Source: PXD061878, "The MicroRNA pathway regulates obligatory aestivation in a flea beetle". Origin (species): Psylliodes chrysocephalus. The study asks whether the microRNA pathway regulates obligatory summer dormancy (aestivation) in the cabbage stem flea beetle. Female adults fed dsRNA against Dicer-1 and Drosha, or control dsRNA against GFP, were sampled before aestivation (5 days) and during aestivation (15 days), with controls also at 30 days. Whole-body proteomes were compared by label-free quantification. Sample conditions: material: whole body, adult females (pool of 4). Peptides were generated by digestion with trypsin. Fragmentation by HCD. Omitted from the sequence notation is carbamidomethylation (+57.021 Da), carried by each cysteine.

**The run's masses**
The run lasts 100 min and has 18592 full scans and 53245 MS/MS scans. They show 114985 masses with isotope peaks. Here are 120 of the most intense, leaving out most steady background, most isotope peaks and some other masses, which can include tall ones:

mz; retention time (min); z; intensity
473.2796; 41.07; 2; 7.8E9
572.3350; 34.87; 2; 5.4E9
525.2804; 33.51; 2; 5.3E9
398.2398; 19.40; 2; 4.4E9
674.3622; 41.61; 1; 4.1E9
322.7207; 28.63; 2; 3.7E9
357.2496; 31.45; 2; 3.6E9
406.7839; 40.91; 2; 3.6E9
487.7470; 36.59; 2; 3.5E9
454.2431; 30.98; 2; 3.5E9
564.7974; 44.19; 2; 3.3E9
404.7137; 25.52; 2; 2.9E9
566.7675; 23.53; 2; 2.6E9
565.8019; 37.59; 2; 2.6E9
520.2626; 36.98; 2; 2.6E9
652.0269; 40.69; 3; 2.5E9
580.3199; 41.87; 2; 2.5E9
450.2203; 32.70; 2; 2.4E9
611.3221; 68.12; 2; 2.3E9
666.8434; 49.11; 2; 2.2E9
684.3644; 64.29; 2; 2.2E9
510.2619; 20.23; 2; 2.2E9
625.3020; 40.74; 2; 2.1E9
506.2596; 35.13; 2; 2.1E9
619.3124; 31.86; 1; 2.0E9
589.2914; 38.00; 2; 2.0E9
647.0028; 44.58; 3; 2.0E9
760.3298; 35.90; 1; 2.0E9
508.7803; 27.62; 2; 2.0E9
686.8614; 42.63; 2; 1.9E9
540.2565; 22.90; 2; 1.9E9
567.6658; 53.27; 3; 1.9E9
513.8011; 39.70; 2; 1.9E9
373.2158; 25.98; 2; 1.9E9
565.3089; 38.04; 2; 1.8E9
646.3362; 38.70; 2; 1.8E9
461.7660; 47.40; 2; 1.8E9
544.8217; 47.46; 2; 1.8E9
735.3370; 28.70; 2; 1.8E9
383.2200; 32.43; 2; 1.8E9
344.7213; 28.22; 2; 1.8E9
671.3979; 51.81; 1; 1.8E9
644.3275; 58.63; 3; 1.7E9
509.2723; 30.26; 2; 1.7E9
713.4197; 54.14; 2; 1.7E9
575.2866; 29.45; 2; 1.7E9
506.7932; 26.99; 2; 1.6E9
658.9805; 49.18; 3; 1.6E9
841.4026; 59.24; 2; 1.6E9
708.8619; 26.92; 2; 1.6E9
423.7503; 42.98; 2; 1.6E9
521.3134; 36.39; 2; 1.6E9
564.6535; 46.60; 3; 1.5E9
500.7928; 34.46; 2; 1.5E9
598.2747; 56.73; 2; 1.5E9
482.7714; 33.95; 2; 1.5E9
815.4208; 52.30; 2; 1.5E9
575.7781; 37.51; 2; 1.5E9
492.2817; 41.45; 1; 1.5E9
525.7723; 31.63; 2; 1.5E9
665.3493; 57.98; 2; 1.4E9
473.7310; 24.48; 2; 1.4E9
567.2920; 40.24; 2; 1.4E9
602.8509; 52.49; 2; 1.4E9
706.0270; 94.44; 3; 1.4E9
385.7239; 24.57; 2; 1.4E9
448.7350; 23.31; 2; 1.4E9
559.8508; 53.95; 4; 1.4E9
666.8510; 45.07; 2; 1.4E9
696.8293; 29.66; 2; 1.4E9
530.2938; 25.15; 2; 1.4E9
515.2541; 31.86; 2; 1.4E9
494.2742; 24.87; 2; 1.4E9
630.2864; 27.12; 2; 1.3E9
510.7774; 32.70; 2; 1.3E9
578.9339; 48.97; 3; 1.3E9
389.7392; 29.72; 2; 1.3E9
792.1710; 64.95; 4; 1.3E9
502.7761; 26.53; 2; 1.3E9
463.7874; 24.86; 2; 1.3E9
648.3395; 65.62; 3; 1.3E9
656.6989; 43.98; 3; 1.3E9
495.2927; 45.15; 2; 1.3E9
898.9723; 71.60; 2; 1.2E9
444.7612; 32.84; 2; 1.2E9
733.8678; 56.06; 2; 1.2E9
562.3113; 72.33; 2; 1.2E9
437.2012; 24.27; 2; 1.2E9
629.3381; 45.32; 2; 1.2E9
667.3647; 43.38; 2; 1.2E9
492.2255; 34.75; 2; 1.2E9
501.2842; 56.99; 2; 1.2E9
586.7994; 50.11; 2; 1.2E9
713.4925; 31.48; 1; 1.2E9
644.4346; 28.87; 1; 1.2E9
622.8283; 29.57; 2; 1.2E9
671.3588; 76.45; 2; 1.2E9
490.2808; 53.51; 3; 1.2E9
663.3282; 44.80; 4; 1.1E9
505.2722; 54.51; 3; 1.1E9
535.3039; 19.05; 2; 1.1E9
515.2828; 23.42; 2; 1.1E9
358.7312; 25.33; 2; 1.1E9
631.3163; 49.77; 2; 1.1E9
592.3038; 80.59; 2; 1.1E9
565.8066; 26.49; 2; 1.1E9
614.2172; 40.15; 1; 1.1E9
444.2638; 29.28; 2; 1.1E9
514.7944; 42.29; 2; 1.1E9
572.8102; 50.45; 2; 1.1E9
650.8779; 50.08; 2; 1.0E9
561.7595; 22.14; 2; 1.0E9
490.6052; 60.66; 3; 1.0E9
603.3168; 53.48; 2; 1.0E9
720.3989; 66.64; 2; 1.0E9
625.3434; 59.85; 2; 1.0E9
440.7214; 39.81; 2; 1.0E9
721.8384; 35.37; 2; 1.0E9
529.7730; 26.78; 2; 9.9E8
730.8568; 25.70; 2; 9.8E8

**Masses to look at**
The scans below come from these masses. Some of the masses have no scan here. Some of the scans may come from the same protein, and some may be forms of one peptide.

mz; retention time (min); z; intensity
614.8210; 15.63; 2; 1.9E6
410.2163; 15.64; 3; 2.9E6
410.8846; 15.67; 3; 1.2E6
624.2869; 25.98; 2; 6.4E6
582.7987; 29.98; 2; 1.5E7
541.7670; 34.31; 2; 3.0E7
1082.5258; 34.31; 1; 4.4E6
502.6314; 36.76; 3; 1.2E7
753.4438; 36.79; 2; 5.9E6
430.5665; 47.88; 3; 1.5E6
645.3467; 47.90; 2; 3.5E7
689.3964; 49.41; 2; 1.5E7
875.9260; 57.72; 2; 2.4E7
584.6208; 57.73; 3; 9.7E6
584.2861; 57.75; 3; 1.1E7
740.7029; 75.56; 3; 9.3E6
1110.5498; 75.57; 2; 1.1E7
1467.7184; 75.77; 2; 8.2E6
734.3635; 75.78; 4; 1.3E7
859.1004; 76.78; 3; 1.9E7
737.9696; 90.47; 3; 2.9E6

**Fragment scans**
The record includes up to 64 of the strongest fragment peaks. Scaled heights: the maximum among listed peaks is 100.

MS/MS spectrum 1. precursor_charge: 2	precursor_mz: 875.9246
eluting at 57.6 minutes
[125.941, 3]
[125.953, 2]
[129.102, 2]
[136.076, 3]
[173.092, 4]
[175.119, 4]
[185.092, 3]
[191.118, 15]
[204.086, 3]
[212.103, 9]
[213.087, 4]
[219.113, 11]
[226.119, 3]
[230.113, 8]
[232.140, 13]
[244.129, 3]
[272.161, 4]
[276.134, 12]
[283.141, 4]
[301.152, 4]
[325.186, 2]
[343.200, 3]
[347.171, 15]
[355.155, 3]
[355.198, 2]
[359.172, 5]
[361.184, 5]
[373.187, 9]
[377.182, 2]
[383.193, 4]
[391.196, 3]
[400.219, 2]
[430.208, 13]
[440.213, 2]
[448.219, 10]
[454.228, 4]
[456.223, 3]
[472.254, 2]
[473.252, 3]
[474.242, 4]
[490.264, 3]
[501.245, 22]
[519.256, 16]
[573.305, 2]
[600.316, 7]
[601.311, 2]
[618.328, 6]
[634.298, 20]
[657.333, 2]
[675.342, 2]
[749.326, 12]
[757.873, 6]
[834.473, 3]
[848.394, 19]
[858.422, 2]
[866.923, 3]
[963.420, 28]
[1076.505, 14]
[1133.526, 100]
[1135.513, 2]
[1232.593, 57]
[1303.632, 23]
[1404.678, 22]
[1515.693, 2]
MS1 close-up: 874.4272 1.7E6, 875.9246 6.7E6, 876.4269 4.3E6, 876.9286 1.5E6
Ion assignments: y10 = 1133.526, y11 = 1232.593, y8 = 963.420, y12 = 1303.632, y13 = 1404.678, b5-H2O = 501.245, y5 = 634.298, y7 = 848.394, b5 = 519.256, b3 = 347.171, a2 = 191.118, y9 = 1076.505, y2 = 232.140, b4-H2O = 430.208, int. FQ = 276.134, y6 = 749.326, b2 = 219.113, b4 = 448.219, int. QT-H2O = 212.103, int. QT = 230.113, b6-H2O = 600.316, y14-H2O^2 = 757.873, b6 = 618.328, int. FQT-H2O = 359.172, y3 = 361.184, y1 = 175.119, int. QTA = 301.152, int. TAV = 272.161, int. QTA-H2O = 283.141, int. TA = 173.092, prec-H2O^2 = 866.923, int. QTAV = 400.219, b7-H2O = 657.333, b7 = 675.342, int. FQT = 377.182
Plausible peptides: {"AFQTAVGLDVDCLEGR": "99%"}
Protein: Nidogen (PSYICH_LOCUS5710, A0A9P0GBN4)

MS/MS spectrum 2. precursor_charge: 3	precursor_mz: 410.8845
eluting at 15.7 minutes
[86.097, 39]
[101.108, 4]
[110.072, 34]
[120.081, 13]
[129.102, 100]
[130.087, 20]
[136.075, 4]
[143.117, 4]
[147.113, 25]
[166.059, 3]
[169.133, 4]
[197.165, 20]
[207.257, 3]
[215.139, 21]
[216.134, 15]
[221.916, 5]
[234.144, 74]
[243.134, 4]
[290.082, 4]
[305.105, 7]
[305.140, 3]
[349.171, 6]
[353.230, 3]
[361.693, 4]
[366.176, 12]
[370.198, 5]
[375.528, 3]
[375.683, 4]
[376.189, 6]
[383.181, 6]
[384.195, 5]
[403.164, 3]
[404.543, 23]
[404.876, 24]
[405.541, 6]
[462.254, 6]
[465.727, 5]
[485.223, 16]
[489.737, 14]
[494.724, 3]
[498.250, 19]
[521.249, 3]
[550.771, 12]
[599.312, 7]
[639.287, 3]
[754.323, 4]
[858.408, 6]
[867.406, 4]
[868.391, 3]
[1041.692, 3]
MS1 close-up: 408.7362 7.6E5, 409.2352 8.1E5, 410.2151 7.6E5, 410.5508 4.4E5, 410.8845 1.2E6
Ion assignments: y1-H2O = 129.102, y2 = 234.144, L/I immonium = 86.097, H immonium = 110.072, y1 = 147.113, prec-NH3^3 M+1 = 404.876, prec-NH3^3 = 404.543, int. IE-CO = 215.139, y1-NH3 = 130.087, b8^2 = 498.250, y8-H2O^2 = 485.223, y2-H2O = 216.134, b8-NH3^2 = 489.737, int. HID = 366.176, y9^2 = 550.771, y5 = 599.312, y7 = 858.408, y3 = 349.171, y4 = 462.254, b6^2 = 384.195, b6-NH3^2 = 375.683, a1 = 101.108, int. IE = 243.134, int. EC = 290.082, int. IEC = 403.164
Plausible peptides: {"KIECVHIDSK at M+2": "99%"}
Protein: Nidogen (PSYICH_LOCUS5710, A0A9P0GBN4)

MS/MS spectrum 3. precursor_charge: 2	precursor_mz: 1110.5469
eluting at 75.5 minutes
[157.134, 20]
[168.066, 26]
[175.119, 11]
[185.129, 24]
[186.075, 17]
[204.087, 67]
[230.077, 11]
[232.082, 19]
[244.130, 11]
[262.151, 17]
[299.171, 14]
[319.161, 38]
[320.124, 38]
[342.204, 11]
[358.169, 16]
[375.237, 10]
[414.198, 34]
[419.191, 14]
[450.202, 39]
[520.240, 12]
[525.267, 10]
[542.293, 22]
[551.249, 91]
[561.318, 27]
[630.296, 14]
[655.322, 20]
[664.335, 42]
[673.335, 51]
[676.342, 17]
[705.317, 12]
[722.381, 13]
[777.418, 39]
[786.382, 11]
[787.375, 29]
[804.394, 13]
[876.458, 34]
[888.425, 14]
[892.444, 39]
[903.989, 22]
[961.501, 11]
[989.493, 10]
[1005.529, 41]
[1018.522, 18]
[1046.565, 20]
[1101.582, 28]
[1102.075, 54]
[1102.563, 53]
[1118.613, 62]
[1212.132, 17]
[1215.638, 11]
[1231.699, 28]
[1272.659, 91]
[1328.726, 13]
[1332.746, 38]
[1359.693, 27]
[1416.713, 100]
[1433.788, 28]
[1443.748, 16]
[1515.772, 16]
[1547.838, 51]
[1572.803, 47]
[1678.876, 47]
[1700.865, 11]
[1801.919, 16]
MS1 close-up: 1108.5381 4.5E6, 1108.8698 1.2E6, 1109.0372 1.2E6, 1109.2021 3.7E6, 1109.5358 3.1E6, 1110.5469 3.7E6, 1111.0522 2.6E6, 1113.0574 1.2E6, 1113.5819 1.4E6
Ion assignments: y13 = 1416.713, y11 = 1272.659, y15 = 1572.803, b3 = 320.124, y7 = 876.458, y4 = 561.318, y12 = 1359.693, y9 = 1046.565, y5 = 676.342, y2 = 262.151, y17 = 1801.919, y14 = 1515.772, b4 = 419.191, b8 = 804.394, b5 = 520.240, b7 = 705.317, y16 = 1700.865, y1 = 175.119, b8-H2O = 786.382, int. VGS = 244.130, y3 = 375.237
Plausible peptides: {"GDFVTQGVGSPEGISIDWISR": "99%"}
Protein: Nidogen (PSYICH_LOCUS5710, A0A9P0GBN4)

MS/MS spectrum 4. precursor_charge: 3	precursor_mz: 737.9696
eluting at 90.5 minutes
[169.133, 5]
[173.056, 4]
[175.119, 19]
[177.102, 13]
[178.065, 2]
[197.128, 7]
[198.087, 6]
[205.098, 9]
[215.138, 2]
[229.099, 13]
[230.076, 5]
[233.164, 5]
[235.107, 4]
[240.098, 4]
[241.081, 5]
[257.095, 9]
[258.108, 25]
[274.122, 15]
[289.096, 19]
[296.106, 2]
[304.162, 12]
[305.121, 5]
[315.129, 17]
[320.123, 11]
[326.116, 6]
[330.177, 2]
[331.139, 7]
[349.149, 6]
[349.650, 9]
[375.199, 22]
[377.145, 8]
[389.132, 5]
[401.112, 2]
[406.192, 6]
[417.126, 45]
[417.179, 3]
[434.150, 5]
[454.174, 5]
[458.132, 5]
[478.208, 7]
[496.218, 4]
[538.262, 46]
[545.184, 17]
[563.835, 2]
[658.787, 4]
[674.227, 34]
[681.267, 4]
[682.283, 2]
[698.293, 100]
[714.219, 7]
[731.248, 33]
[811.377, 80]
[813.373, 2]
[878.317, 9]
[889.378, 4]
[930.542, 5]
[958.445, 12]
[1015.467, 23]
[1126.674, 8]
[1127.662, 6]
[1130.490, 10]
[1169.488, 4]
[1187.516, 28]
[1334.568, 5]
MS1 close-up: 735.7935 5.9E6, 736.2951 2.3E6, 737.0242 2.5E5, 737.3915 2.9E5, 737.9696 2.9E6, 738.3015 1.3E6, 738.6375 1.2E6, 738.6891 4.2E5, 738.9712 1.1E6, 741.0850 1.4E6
Ion assignments: y5 = 698.293, y6 = 811.377, y4 = 538.262, b5 = 674.227, b6 = 731.248, y10 = 1187.516, y8 = 1015.467, y3 = 375.199, y1 = 175.119, b4 = 545.184, b2 = 274.122, int. GF-CO = 177.102, y2 = 304.162, y7 = 958.445, int. FGD = 320.123, y9 = 1130.490, int. GF = 205.098, y5^2 = 349.650, b7 = 878.317, int. FGDG = 377.145, b6-NH3 = 714.219, y6^2 = 406.192, b3 = 434.150, int. CQ[-17.0265]EG = 458.132, int. Q[-17.0265]E = 241.081, int. GDG = 230.076, y5-NH3 = 681.267, int. YA = 235.107, int. GD = 173.056, y11-H2O^2 = 658.787, int. CQ[-17.0265]E = 401.112
Plausible peptides: {"CLCQ[-17.0265]EGFFGDGFLCYAER": "75%"}
Protein: Nidogen (PSYICH_LOCUS5710, A0A9P0GBN4), if the peptide is right

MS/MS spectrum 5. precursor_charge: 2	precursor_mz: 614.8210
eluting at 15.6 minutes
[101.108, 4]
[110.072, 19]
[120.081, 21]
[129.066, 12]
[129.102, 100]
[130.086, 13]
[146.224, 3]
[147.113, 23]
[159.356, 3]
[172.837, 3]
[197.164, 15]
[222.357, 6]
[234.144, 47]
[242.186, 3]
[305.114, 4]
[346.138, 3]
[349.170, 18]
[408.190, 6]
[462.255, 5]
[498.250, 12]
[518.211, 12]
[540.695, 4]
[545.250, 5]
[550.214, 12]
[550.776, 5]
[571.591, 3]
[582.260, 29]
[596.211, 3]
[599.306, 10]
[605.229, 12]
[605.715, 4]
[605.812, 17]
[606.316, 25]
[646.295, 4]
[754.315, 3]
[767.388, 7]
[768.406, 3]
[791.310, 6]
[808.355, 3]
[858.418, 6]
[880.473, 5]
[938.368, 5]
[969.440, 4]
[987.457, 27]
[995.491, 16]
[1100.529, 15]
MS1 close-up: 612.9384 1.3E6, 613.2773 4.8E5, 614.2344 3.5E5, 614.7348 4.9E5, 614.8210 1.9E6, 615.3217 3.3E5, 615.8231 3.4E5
Ion assignments: y1-H2O = 129.102, y2 = 234.144, y8 = 987.457, prec-NH3^2 = 606.316, y1 = 147.113, H immonium = 110.072, y3 = 349.170, prec-H2O^2 = 605.812, b8 = 995.491, y9 = 1100.529, y1-NH3 = 130.086, b8^2 = 498.250, y5 = 599.306, b6 = 767.388, y7 = 858.418, y9^2 = 550.776, y4 = 462.255, b7 = 880.473, a1 = 101.108, y8-H2O = 969.440, b2 = 242.186
Plausible peptides: {"KIECVHIDSK": "99%"}
Protein: Nidogen (PSYICH_LOCUS5710, A0A9P0GBN4)

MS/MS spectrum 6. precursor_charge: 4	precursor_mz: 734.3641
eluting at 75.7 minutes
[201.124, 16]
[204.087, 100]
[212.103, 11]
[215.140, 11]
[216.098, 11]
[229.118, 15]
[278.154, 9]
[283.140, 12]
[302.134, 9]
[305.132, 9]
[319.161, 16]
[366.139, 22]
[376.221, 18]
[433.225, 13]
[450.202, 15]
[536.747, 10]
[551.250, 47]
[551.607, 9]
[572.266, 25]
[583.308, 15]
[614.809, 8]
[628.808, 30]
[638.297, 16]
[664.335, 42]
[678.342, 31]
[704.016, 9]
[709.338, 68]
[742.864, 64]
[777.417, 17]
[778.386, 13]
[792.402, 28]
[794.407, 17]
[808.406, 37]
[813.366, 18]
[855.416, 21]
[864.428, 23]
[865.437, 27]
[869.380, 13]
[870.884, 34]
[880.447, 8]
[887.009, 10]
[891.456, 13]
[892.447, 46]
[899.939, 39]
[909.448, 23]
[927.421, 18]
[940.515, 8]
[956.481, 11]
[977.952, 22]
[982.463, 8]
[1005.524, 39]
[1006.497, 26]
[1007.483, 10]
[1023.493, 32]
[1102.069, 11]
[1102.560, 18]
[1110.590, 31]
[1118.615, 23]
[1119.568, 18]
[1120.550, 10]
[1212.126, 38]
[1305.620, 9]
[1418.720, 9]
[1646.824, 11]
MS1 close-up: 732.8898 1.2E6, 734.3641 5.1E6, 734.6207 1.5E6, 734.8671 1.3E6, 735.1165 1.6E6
Ion assignments: y7 = 709.338, y15^2 = 870.884, b19-H2O^2 = 1023.493, b9 = 865.437, y17^2 = 977.952, y14^2 = 813.366, y16^2 = 927.421, y4 = 376.221, b8 = 794.407, b6 = 583.308, y8 = 869.380, int. PNA = 283.140, int. DVS = 302.134, b24-H2O^2 = 1305.620, y9 = 982.463
Plausible peptides: {"APDVSLPNALTIDFETEHLCFADAGTK at M+2": "90%"}
Protein: Nidogen (PSYICH_LOCUS5710, A0A9P0GBN4)

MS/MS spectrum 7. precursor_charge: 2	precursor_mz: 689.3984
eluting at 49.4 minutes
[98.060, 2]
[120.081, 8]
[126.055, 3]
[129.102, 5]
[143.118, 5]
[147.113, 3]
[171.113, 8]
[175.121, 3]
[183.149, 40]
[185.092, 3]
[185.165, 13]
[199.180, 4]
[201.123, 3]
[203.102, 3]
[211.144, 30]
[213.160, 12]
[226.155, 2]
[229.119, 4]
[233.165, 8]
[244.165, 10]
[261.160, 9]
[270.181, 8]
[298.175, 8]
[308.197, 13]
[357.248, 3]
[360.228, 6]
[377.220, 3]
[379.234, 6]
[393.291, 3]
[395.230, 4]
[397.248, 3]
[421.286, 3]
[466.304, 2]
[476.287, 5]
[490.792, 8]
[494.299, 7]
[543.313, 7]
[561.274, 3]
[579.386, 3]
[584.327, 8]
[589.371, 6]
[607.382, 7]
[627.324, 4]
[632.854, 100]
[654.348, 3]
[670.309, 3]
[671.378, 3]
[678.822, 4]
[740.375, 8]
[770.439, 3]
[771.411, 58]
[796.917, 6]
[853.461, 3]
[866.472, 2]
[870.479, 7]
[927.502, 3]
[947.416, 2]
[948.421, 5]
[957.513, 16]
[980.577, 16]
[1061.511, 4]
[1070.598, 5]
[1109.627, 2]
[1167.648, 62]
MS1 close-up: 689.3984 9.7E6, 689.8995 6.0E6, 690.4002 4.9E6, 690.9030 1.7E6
Ion assignments: y13^2 = 632.854, y12 = 1167.648, y8 = 771.411, a2 = 183.149, b2 = 211.144, y10 = 957.513, b3 = 308.197, y12^2 = 584.327, int. PLS = 298.175, y9 = 870.479, b6 = 607.382, int. PPLSV = 494.299, b6-H2O = 589.371, y11 = 1070.598, int. PPLS = 395.230, y1 = 175.121, b4 = 421.286, a6 = 579.386, y6 = 561.274, int. LS = 201.123, y9-NH3 = 853.461
Plausible peptides: {"LPPLSVPLGGTGNR": "99%"}
Protein: Nidogen (PSYICH_LOCUS5710, A0A9P0GBN4)
Probably co-isolated: GIVEPLVQPALDK (2+, m/z 689.90): y1 = 147.113, b2 = 171.113, b3 = 270.181, y5 = 543.313, y7 = 770.439, y9 = 980.577, y10 = 1109.627

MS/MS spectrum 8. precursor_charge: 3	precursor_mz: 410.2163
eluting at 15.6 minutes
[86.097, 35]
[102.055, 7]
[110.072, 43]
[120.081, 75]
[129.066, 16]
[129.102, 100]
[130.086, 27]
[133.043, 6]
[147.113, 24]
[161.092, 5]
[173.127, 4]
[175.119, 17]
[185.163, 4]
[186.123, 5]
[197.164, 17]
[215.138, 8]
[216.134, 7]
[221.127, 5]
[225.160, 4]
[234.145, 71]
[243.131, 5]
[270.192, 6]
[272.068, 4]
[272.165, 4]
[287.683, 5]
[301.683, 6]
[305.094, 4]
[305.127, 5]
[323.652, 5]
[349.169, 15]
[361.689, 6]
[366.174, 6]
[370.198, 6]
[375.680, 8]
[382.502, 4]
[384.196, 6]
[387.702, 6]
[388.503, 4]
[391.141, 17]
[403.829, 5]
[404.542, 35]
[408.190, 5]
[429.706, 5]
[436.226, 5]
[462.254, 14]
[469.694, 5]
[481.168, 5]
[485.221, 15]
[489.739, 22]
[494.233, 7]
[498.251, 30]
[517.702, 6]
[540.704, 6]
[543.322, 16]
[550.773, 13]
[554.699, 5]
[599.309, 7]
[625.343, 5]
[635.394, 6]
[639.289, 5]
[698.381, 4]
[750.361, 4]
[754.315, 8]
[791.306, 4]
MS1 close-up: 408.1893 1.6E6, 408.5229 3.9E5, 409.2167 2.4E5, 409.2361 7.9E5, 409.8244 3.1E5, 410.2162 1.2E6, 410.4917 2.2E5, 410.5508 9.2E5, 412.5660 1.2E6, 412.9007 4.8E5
The same neutral mass as scan 5, at another charge and at about the same time. The peaks in common include that scan's b8^2, y1, y2, y3, y4, y5 and y9^2.
Ion assignments: y1-H2O = 129.102, y2 = 234.145, H immonium = 110.072, L/I immonium = 86.097, prec-NH3^3 = 404.542, b8^2 = 498.251, y1-NH3 = 130.086, y1 = 147.113, b8-NH3^2 = 489.739, y3 = 349.169, y8-H2O^2 = 485.221, y4 = 462.254, y9^2 = 550.773, int. IE-CO = 215.138, b6-NH3^2 = 375.680, E immonium = 102.055, y5 = 599.309, y2-H2O = 216.134, y8^2 = 494.233, b6^2 = 384.196, C(cam) immonium = 133.043, int. HID = 366.174, int. IE = 243.131, y7^2 = 429.706, y6 = 698.381, b2-NH3 = 225.160, b6-NH3 = 750.361
Plausible peptides: {"KIECVHIDSK": "99%"}
Protein: Nidogen (PSYICH_LOCUS5710, A0A9P0GBN4)

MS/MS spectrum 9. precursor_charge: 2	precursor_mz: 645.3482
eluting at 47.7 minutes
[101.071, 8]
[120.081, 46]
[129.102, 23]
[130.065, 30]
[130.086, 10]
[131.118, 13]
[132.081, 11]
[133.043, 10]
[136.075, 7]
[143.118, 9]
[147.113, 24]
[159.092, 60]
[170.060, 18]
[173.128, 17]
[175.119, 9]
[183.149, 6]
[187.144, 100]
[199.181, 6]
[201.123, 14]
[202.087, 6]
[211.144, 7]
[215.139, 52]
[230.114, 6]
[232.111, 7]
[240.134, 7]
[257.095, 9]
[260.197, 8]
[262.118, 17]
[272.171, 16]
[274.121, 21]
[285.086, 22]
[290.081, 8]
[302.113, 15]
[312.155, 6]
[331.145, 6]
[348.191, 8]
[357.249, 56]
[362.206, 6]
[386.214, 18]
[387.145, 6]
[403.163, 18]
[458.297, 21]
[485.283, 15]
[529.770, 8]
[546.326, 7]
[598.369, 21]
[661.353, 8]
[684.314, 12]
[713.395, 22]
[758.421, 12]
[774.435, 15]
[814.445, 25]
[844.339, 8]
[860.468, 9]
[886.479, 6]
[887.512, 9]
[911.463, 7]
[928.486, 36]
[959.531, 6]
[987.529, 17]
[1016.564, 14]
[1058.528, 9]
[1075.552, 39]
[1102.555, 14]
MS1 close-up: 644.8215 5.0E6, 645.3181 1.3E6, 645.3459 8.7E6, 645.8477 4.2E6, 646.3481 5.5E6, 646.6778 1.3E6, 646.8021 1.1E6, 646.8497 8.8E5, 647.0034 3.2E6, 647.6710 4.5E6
Ion assignments: a2 = 187.144, b2 = 215.139, F immonium = 120.081, y9 = 1075.552, y8 = 928.486, y7 = 814.445, y6 = 713.395, y5 = 598.369, y3 = 386.214, int. FN = 262.118, y2 = 272.171, y4 = 485.283, y9-NH3 = 1058.528, y1 = 175.119, y6-H2O^2 = 348.191, y9-NH3^2 = 529.770, y8-NH3 = 911.463, b3 = 362.206
Plausible peptides: {"TLFNTDLVNPR": "99%"}
Protein: Nidogen (PSYICH_LOCUS5710, A0A9P0GBN4)

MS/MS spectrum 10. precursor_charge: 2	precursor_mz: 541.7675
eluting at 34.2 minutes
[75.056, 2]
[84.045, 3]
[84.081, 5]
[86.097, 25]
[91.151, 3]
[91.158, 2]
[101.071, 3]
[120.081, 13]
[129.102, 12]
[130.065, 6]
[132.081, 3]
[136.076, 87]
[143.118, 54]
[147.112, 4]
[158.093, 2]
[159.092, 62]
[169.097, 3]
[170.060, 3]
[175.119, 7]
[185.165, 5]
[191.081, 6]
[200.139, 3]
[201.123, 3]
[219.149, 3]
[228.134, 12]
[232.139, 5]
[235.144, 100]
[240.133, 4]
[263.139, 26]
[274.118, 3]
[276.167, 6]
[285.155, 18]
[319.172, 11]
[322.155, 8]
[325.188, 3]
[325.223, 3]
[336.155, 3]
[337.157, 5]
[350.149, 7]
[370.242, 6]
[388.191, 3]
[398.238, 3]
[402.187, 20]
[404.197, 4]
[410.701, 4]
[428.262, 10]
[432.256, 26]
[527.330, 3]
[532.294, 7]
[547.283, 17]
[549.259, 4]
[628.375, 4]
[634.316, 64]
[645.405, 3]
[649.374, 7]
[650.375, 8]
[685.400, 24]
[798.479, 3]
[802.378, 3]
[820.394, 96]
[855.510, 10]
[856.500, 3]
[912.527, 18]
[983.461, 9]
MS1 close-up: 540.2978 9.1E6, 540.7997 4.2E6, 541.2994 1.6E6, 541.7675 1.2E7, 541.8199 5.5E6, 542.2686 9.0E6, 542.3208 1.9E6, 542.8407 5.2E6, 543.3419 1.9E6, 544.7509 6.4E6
Ion assignments: a2 = 235.144, y7 = 820.394, Y immonium = 136.076, y6 = 634.316, W immonium = 159.092, b2 = 263.139, y4 = 432.256, L/I immonium = 86.097, y7-NH3^2 = 402.187, y5 = 547.283, y3 = 319.172, y8 = 983.461, int. YW-CO = 322.155, y1 = 175.119, int. YW = 350.149, y2 = 232.139, y7^2 = 410.701, int. WS = 274.118, y7-H2O = 802.378, int. IS = 201.123, y1-NH3 = 158.093
Plausible peptides: {"VYWSDISGR": "99%"}
Protein: Nidogen (PSYICH_LOCUS5710, A0A9P0GBN4)

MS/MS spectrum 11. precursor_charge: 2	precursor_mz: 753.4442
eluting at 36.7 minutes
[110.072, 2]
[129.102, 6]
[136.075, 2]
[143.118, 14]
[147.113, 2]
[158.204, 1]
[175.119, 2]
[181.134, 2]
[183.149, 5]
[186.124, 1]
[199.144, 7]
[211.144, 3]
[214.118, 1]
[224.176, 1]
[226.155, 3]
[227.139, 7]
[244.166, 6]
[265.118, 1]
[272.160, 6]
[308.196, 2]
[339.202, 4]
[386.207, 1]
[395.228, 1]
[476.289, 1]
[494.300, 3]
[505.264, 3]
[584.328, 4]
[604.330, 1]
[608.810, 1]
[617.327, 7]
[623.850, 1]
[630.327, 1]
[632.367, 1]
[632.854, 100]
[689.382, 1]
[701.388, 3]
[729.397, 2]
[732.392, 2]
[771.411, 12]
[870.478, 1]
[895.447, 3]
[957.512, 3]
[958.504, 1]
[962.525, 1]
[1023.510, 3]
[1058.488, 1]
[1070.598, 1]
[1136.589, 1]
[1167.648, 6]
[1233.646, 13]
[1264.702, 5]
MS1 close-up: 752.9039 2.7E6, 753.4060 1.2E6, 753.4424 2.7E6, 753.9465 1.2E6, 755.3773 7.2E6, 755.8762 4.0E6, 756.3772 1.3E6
Compared with scan 7, the neutral mass is about 128.09 Da heavier. Recurring here: that scan's y1, y8, y9, y10, y11, y12, y12^2 and y13^2.
Ion assignments: y13^2 = 632.854, y8 = 771.411, y12 = 1167.648, y13 = 1264.702, int. LP-CO = 183.149, y12^2 = 584.328, y10 = 957.512, int. LP = 211.144, int. PPLSV = 494.300, int. LPP = 308.196, y1 = 175.119, y11 = 1070.598, y13-H2O^2 = 623.850, y9 = 870.478, int. PPLS = 395.228, y8^2 = 386.207, b2-H2O = 224.176
Plausible peptides: {"KLPPLSVPLGGTGNR": "99%"}
Protein: Nidogen (PSYICH_LOCUS5710, A0A9P0GBN4)

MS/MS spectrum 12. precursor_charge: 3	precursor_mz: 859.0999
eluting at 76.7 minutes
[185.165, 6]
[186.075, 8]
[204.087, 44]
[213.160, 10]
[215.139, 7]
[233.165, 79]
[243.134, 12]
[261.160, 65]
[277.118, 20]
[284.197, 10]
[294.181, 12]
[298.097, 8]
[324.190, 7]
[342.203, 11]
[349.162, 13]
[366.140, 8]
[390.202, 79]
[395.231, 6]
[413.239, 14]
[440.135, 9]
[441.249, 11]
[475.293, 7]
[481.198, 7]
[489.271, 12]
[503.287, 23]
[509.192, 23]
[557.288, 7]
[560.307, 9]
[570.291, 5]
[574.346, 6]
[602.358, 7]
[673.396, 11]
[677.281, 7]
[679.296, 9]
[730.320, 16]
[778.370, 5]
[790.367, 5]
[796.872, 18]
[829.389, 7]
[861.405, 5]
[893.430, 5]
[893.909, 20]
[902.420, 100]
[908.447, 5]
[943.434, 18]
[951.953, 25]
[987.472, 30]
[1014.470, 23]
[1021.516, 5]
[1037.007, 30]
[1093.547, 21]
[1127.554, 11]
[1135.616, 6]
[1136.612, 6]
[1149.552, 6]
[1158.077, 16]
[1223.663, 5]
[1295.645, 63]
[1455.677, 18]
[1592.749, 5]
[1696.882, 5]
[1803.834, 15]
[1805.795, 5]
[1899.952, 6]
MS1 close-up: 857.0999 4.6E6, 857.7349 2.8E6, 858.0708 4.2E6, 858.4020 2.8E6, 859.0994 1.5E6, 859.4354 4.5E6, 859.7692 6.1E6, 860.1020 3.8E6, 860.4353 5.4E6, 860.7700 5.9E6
Ion assignments: y15^2 = 902.420, a2 = 233.165, b3 = 390.202, b2 = 261.160, y11 = 1295.645, y18^2 = 1037.007, y17^2 = 987.472, y16^2 = 951.953, int. PNHC = 509.192, b4 = 503.287, y8 = 1014.470, y19^2 = 1093.547, int. FE = 277.118, y15-NH3^2 = 893.909, y7 = 943.434, y13^2 = 796.872, y12 = 1455.677, y20^2 = 1158.077, y5 = 730.320, y15 = 1803.834, int. ELVA = 413.239, int. PNH = 349.162, y2 = 294.181, int. EL = 243.134, int. FELV = 489.271, b6 = 673.396, int. ELV = 342.203, y3 = 441.249, y9 = 1127.554, int. LVA = 284.197, int. LV = 213.160, int. HC = 298.097, b5 = 602.358, y6 = 829.389, int. PNHCPA = 677.281, int. EL-CO = 215.139, a4 = 475.293, int. ELV-H2O = 324.190, int. LV-CO = 185.165, y20-NH3^2 = 1149.552, y4 = 570.291, y13 = 1592.749
Plausible peptides: {"LFELVAVPNHCPALANVCEFFK": "99%"}
Protein: Nidogen (PSYICH_LOCUS5710, A0A9P0GBN4)

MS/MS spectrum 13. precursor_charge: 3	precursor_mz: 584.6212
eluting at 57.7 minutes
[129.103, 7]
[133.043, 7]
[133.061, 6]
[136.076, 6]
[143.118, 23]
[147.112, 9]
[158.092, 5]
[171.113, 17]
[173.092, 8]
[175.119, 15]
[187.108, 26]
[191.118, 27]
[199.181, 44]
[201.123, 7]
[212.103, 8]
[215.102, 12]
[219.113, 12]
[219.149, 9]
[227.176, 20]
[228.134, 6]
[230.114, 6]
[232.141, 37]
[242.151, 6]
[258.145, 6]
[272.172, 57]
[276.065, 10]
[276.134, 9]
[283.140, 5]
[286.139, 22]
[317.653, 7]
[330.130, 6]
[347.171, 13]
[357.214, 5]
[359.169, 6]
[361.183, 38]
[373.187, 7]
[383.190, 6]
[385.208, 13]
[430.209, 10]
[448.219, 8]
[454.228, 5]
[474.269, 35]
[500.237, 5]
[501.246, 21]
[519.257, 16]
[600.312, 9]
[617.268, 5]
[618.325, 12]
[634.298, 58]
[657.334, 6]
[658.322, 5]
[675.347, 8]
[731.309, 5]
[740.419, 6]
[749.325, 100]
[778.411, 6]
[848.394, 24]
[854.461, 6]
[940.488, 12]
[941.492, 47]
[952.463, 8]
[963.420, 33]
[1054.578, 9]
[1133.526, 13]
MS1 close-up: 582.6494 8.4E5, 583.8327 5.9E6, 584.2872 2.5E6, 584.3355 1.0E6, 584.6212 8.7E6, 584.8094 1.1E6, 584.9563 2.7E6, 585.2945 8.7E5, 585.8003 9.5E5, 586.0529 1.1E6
Ion assignments: y6 = 749.325, y5 = 634.298, y3 = 361.183, y2 = 232.141, y4 = 474.269, y8 = 963.420, a2 = 191.118, int. DV-CO = 187.108, y7 = 848.394, int. AV-CO = 143.118, int. GLD = 286.139, b5-H2O = 501.246, int. AV = 171.113, b5 = 519.257, y1 = 175.119, int. VGLD = 385.208, b3 = 347.171, y10 = 1133.526, b2 = 219.113, int. DV = 215.102, b6 = 618.325, int. DC = 276.065, b4-H2O = 430.209, int. FQ = 276.134, b6-H2O = 600.312, b7 = 675.347, int. TA = 173.092, b4 = 448.219, int. QT-H2O = 212.103, C(cam) immonium = 133.043, y5^2 = 317.653, int. QT = 230.114, b7-H2O = 657.334, int. DVD = 330.130, int. AVG = 228.134, y6-H2O = 731.309, b7-NH3 = 658.322, y1-NH3 = 158.092, y5-NH3 = 617.268
Plausible peptides: {"AFQTAVGLDVDCLEGR at M+1": "99%"}
Protein: Nidogen (PSYICH_LOCUS5710, A0A9P0GBN4)

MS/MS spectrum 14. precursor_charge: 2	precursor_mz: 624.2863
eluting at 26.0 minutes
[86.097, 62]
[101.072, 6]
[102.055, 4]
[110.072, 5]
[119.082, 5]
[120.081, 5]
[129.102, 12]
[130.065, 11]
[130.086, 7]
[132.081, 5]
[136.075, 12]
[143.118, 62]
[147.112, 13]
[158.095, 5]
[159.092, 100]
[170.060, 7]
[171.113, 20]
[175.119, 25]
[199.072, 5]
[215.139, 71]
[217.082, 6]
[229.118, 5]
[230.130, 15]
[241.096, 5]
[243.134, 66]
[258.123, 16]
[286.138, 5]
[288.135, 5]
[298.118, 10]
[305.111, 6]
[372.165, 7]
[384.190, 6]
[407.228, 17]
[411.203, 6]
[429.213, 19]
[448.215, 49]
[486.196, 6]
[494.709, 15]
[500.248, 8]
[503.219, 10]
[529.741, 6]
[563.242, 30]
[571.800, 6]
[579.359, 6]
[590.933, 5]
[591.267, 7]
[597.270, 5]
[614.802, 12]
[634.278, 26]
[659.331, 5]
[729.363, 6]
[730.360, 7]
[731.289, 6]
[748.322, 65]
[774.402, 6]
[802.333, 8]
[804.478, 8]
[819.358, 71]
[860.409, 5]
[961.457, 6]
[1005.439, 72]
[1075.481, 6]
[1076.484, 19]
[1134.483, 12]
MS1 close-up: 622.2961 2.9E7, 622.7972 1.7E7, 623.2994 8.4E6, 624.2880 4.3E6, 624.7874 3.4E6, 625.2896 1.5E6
Ion assignments: W immonium = 159.092, y9 = 1005.439, a2 = 215.139, y8 = 819.358, b2 = 243.134, y7 = 748.322, L/I immonium = 86.097, y4 = 448.215, y5 = 563.242, y6 = 634.278, y1 = 175.119, b3 = 429.213, int. WA = 258.123, y9-NH3^2 = 494.709, int. WA-CO = 230.130, y10 = 1134.483, y9^2 = 503.219, b4 = 500.248, y8-NH3 = 802.333, int. WAN = 372.165, int. TD = 217.082, y7-NH3 = 731.289, b3-H2O = 411.203, b5-NH3 = 597.270, y1-NH3 = 158.095, int. TD-H2O = 199.072, E immonium = 102.055
Plausible peptides: {"IEWANADGTDR": "99%"}
Protein: Nidogen (PSYICH_LOCUS5710, A0A9P0GBN4)

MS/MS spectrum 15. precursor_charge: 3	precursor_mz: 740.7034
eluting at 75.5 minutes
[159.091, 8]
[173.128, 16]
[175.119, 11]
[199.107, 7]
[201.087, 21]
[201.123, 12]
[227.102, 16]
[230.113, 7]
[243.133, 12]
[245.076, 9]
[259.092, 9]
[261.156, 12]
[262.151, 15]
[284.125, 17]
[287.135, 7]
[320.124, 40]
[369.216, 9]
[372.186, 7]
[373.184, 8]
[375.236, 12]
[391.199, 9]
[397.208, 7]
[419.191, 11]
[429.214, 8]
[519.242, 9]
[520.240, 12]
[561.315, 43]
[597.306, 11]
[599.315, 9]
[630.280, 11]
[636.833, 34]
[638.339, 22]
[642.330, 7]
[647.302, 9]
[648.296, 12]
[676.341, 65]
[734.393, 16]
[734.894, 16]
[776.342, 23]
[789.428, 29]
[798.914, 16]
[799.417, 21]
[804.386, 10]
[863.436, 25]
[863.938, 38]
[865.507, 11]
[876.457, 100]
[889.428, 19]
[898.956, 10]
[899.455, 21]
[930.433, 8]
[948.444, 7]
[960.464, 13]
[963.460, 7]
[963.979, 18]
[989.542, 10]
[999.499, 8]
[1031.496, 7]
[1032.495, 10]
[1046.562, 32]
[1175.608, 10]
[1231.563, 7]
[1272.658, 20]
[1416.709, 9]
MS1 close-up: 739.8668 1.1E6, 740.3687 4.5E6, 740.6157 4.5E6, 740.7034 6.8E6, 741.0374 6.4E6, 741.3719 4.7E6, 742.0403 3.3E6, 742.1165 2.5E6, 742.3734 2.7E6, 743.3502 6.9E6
The same neutral mass as scan 3, in a different charge state and at about the same time. Shared peaks include that scan's y2, y3, y4, y5, y7, y9, y11 and y13.
Ion assignments: y7 = 876.457, y5 = 676.341, y4 = 561.315, b3 = 320.124, y11^2 = 636.833, y9 = 1046.562, y6 = 789.428, y11 = 1272.658, int. PEG = 284.125, int. PE = 227.102, int. VT-CO = 173.128, y2 = 262.151, y3 = 375.236, int. VT = 201.123, b6 = 648.296, b5 = 520.240, y1 = 175.119, b4 = 419.191, b8 = 804.386, y10 = 1175.608, y8 = 989.542, a4 = 391.199, y13 = 1416.709, b10-H2O = 930.433, W immonium = 159.091, b10 = 948.444, int. TQ = 230.113, int. PE-CO = 199.107, int. TQG = 287.135, b13 = 1231.563, int. PEGI = 397.208
Plausible peptides: {"GDFVTQGVGSPEGISIDWISR": "99%"}
Protein: Nidogen (PSYICH_LOCUS5710, A0A9P0GBN4)

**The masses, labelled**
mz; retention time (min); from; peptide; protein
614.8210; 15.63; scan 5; KIECVHIDSK; Nidogen (A0A9P0GBN4)
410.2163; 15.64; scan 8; KIECVHIDSK; Nidogen (A0A9P0GBN4)
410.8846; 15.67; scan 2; KIECVHIDSK at M+2; Nidogen (A0A9P0GBN4)
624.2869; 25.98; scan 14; IEWANADGTDR; Nidogen (A0A9P0GBN4)
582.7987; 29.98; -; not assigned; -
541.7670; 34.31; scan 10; VYWSDISGR; Nidogen (A0A9P0GBN4)
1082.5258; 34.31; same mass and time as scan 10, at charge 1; VYWSDISGR; Nidogen (A0A9P0GBN4)
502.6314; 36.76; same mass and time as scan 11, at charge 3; KLPPLSVPLGGTGNR; Nidogen (A0A9P0GBN4)
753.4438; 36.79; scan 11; KLPPLSVPLGGTGNR; Nidogen (A0A9P0GBN4)
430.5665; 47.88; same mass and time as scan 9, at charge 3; TLFNTDLVNPR; Nidogen (A0A9P0GBN4)
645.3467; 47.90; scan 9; TLFNTDLVNPR; Nidogen (A0A9P0GBN4)
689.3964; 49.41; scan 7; LPPLSVPLGGTGNR; Nidogen (A0A9P0GBN4)
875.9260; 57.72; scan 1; AFQTAVGLDVDCLEGR; Nidogen (A0A9P0GBN4)
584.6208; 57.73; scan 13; AFQTAVGLDVDCLEGR at M+1; Nidogen (A0A9P0GBN4)
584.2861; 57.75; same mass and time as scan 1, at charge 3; AFQTAVGLDVDCLEGR; Nidogen (A0A9P0GBN4)
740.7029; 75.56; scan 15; GDFVTQGVGSPEGISIDWISR; Nidogen (A0A9P0GBN4)
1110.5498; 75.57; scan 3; GDFVTQGVGSPEGISIDWISR; Nidogen (A0A9P0GBN4)
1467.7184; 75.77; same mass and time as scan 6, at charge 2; APDVSLPNALTIDFETEHLCFADAGTK at M+2; Nidogen (A0A9P0GBN4)
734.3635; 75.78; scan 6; APDVSLPNALTIDFETEHLCFADAGTK at M+2; Nidogen (A0A9P0GBN4)
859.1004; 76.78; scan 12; LFELVAVPNHCPALANVCEFFK; Nidogen (A0A9P0GBN4)
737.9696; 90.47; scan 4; CLCQ[-17.0265]EGFFGDGFLCYAER (uncertain); Nidogen (A0A9P0GBN4), if the peptide is right

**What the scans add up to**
- Scans 1, 2, 3, 5, 6, 7, 8, 9, 10, 11, 12, 13, 14 and 15: 10 peptides of Nidogen (PSYICH_LOCUS5710, A0A9P0GBN4). These scans cover residues 1062-1086, 1099-1119, 1143-1153, 1176-1186, 1192-1228 and 1270-1306 of its 1342 residues. Scan 4 may belong here too.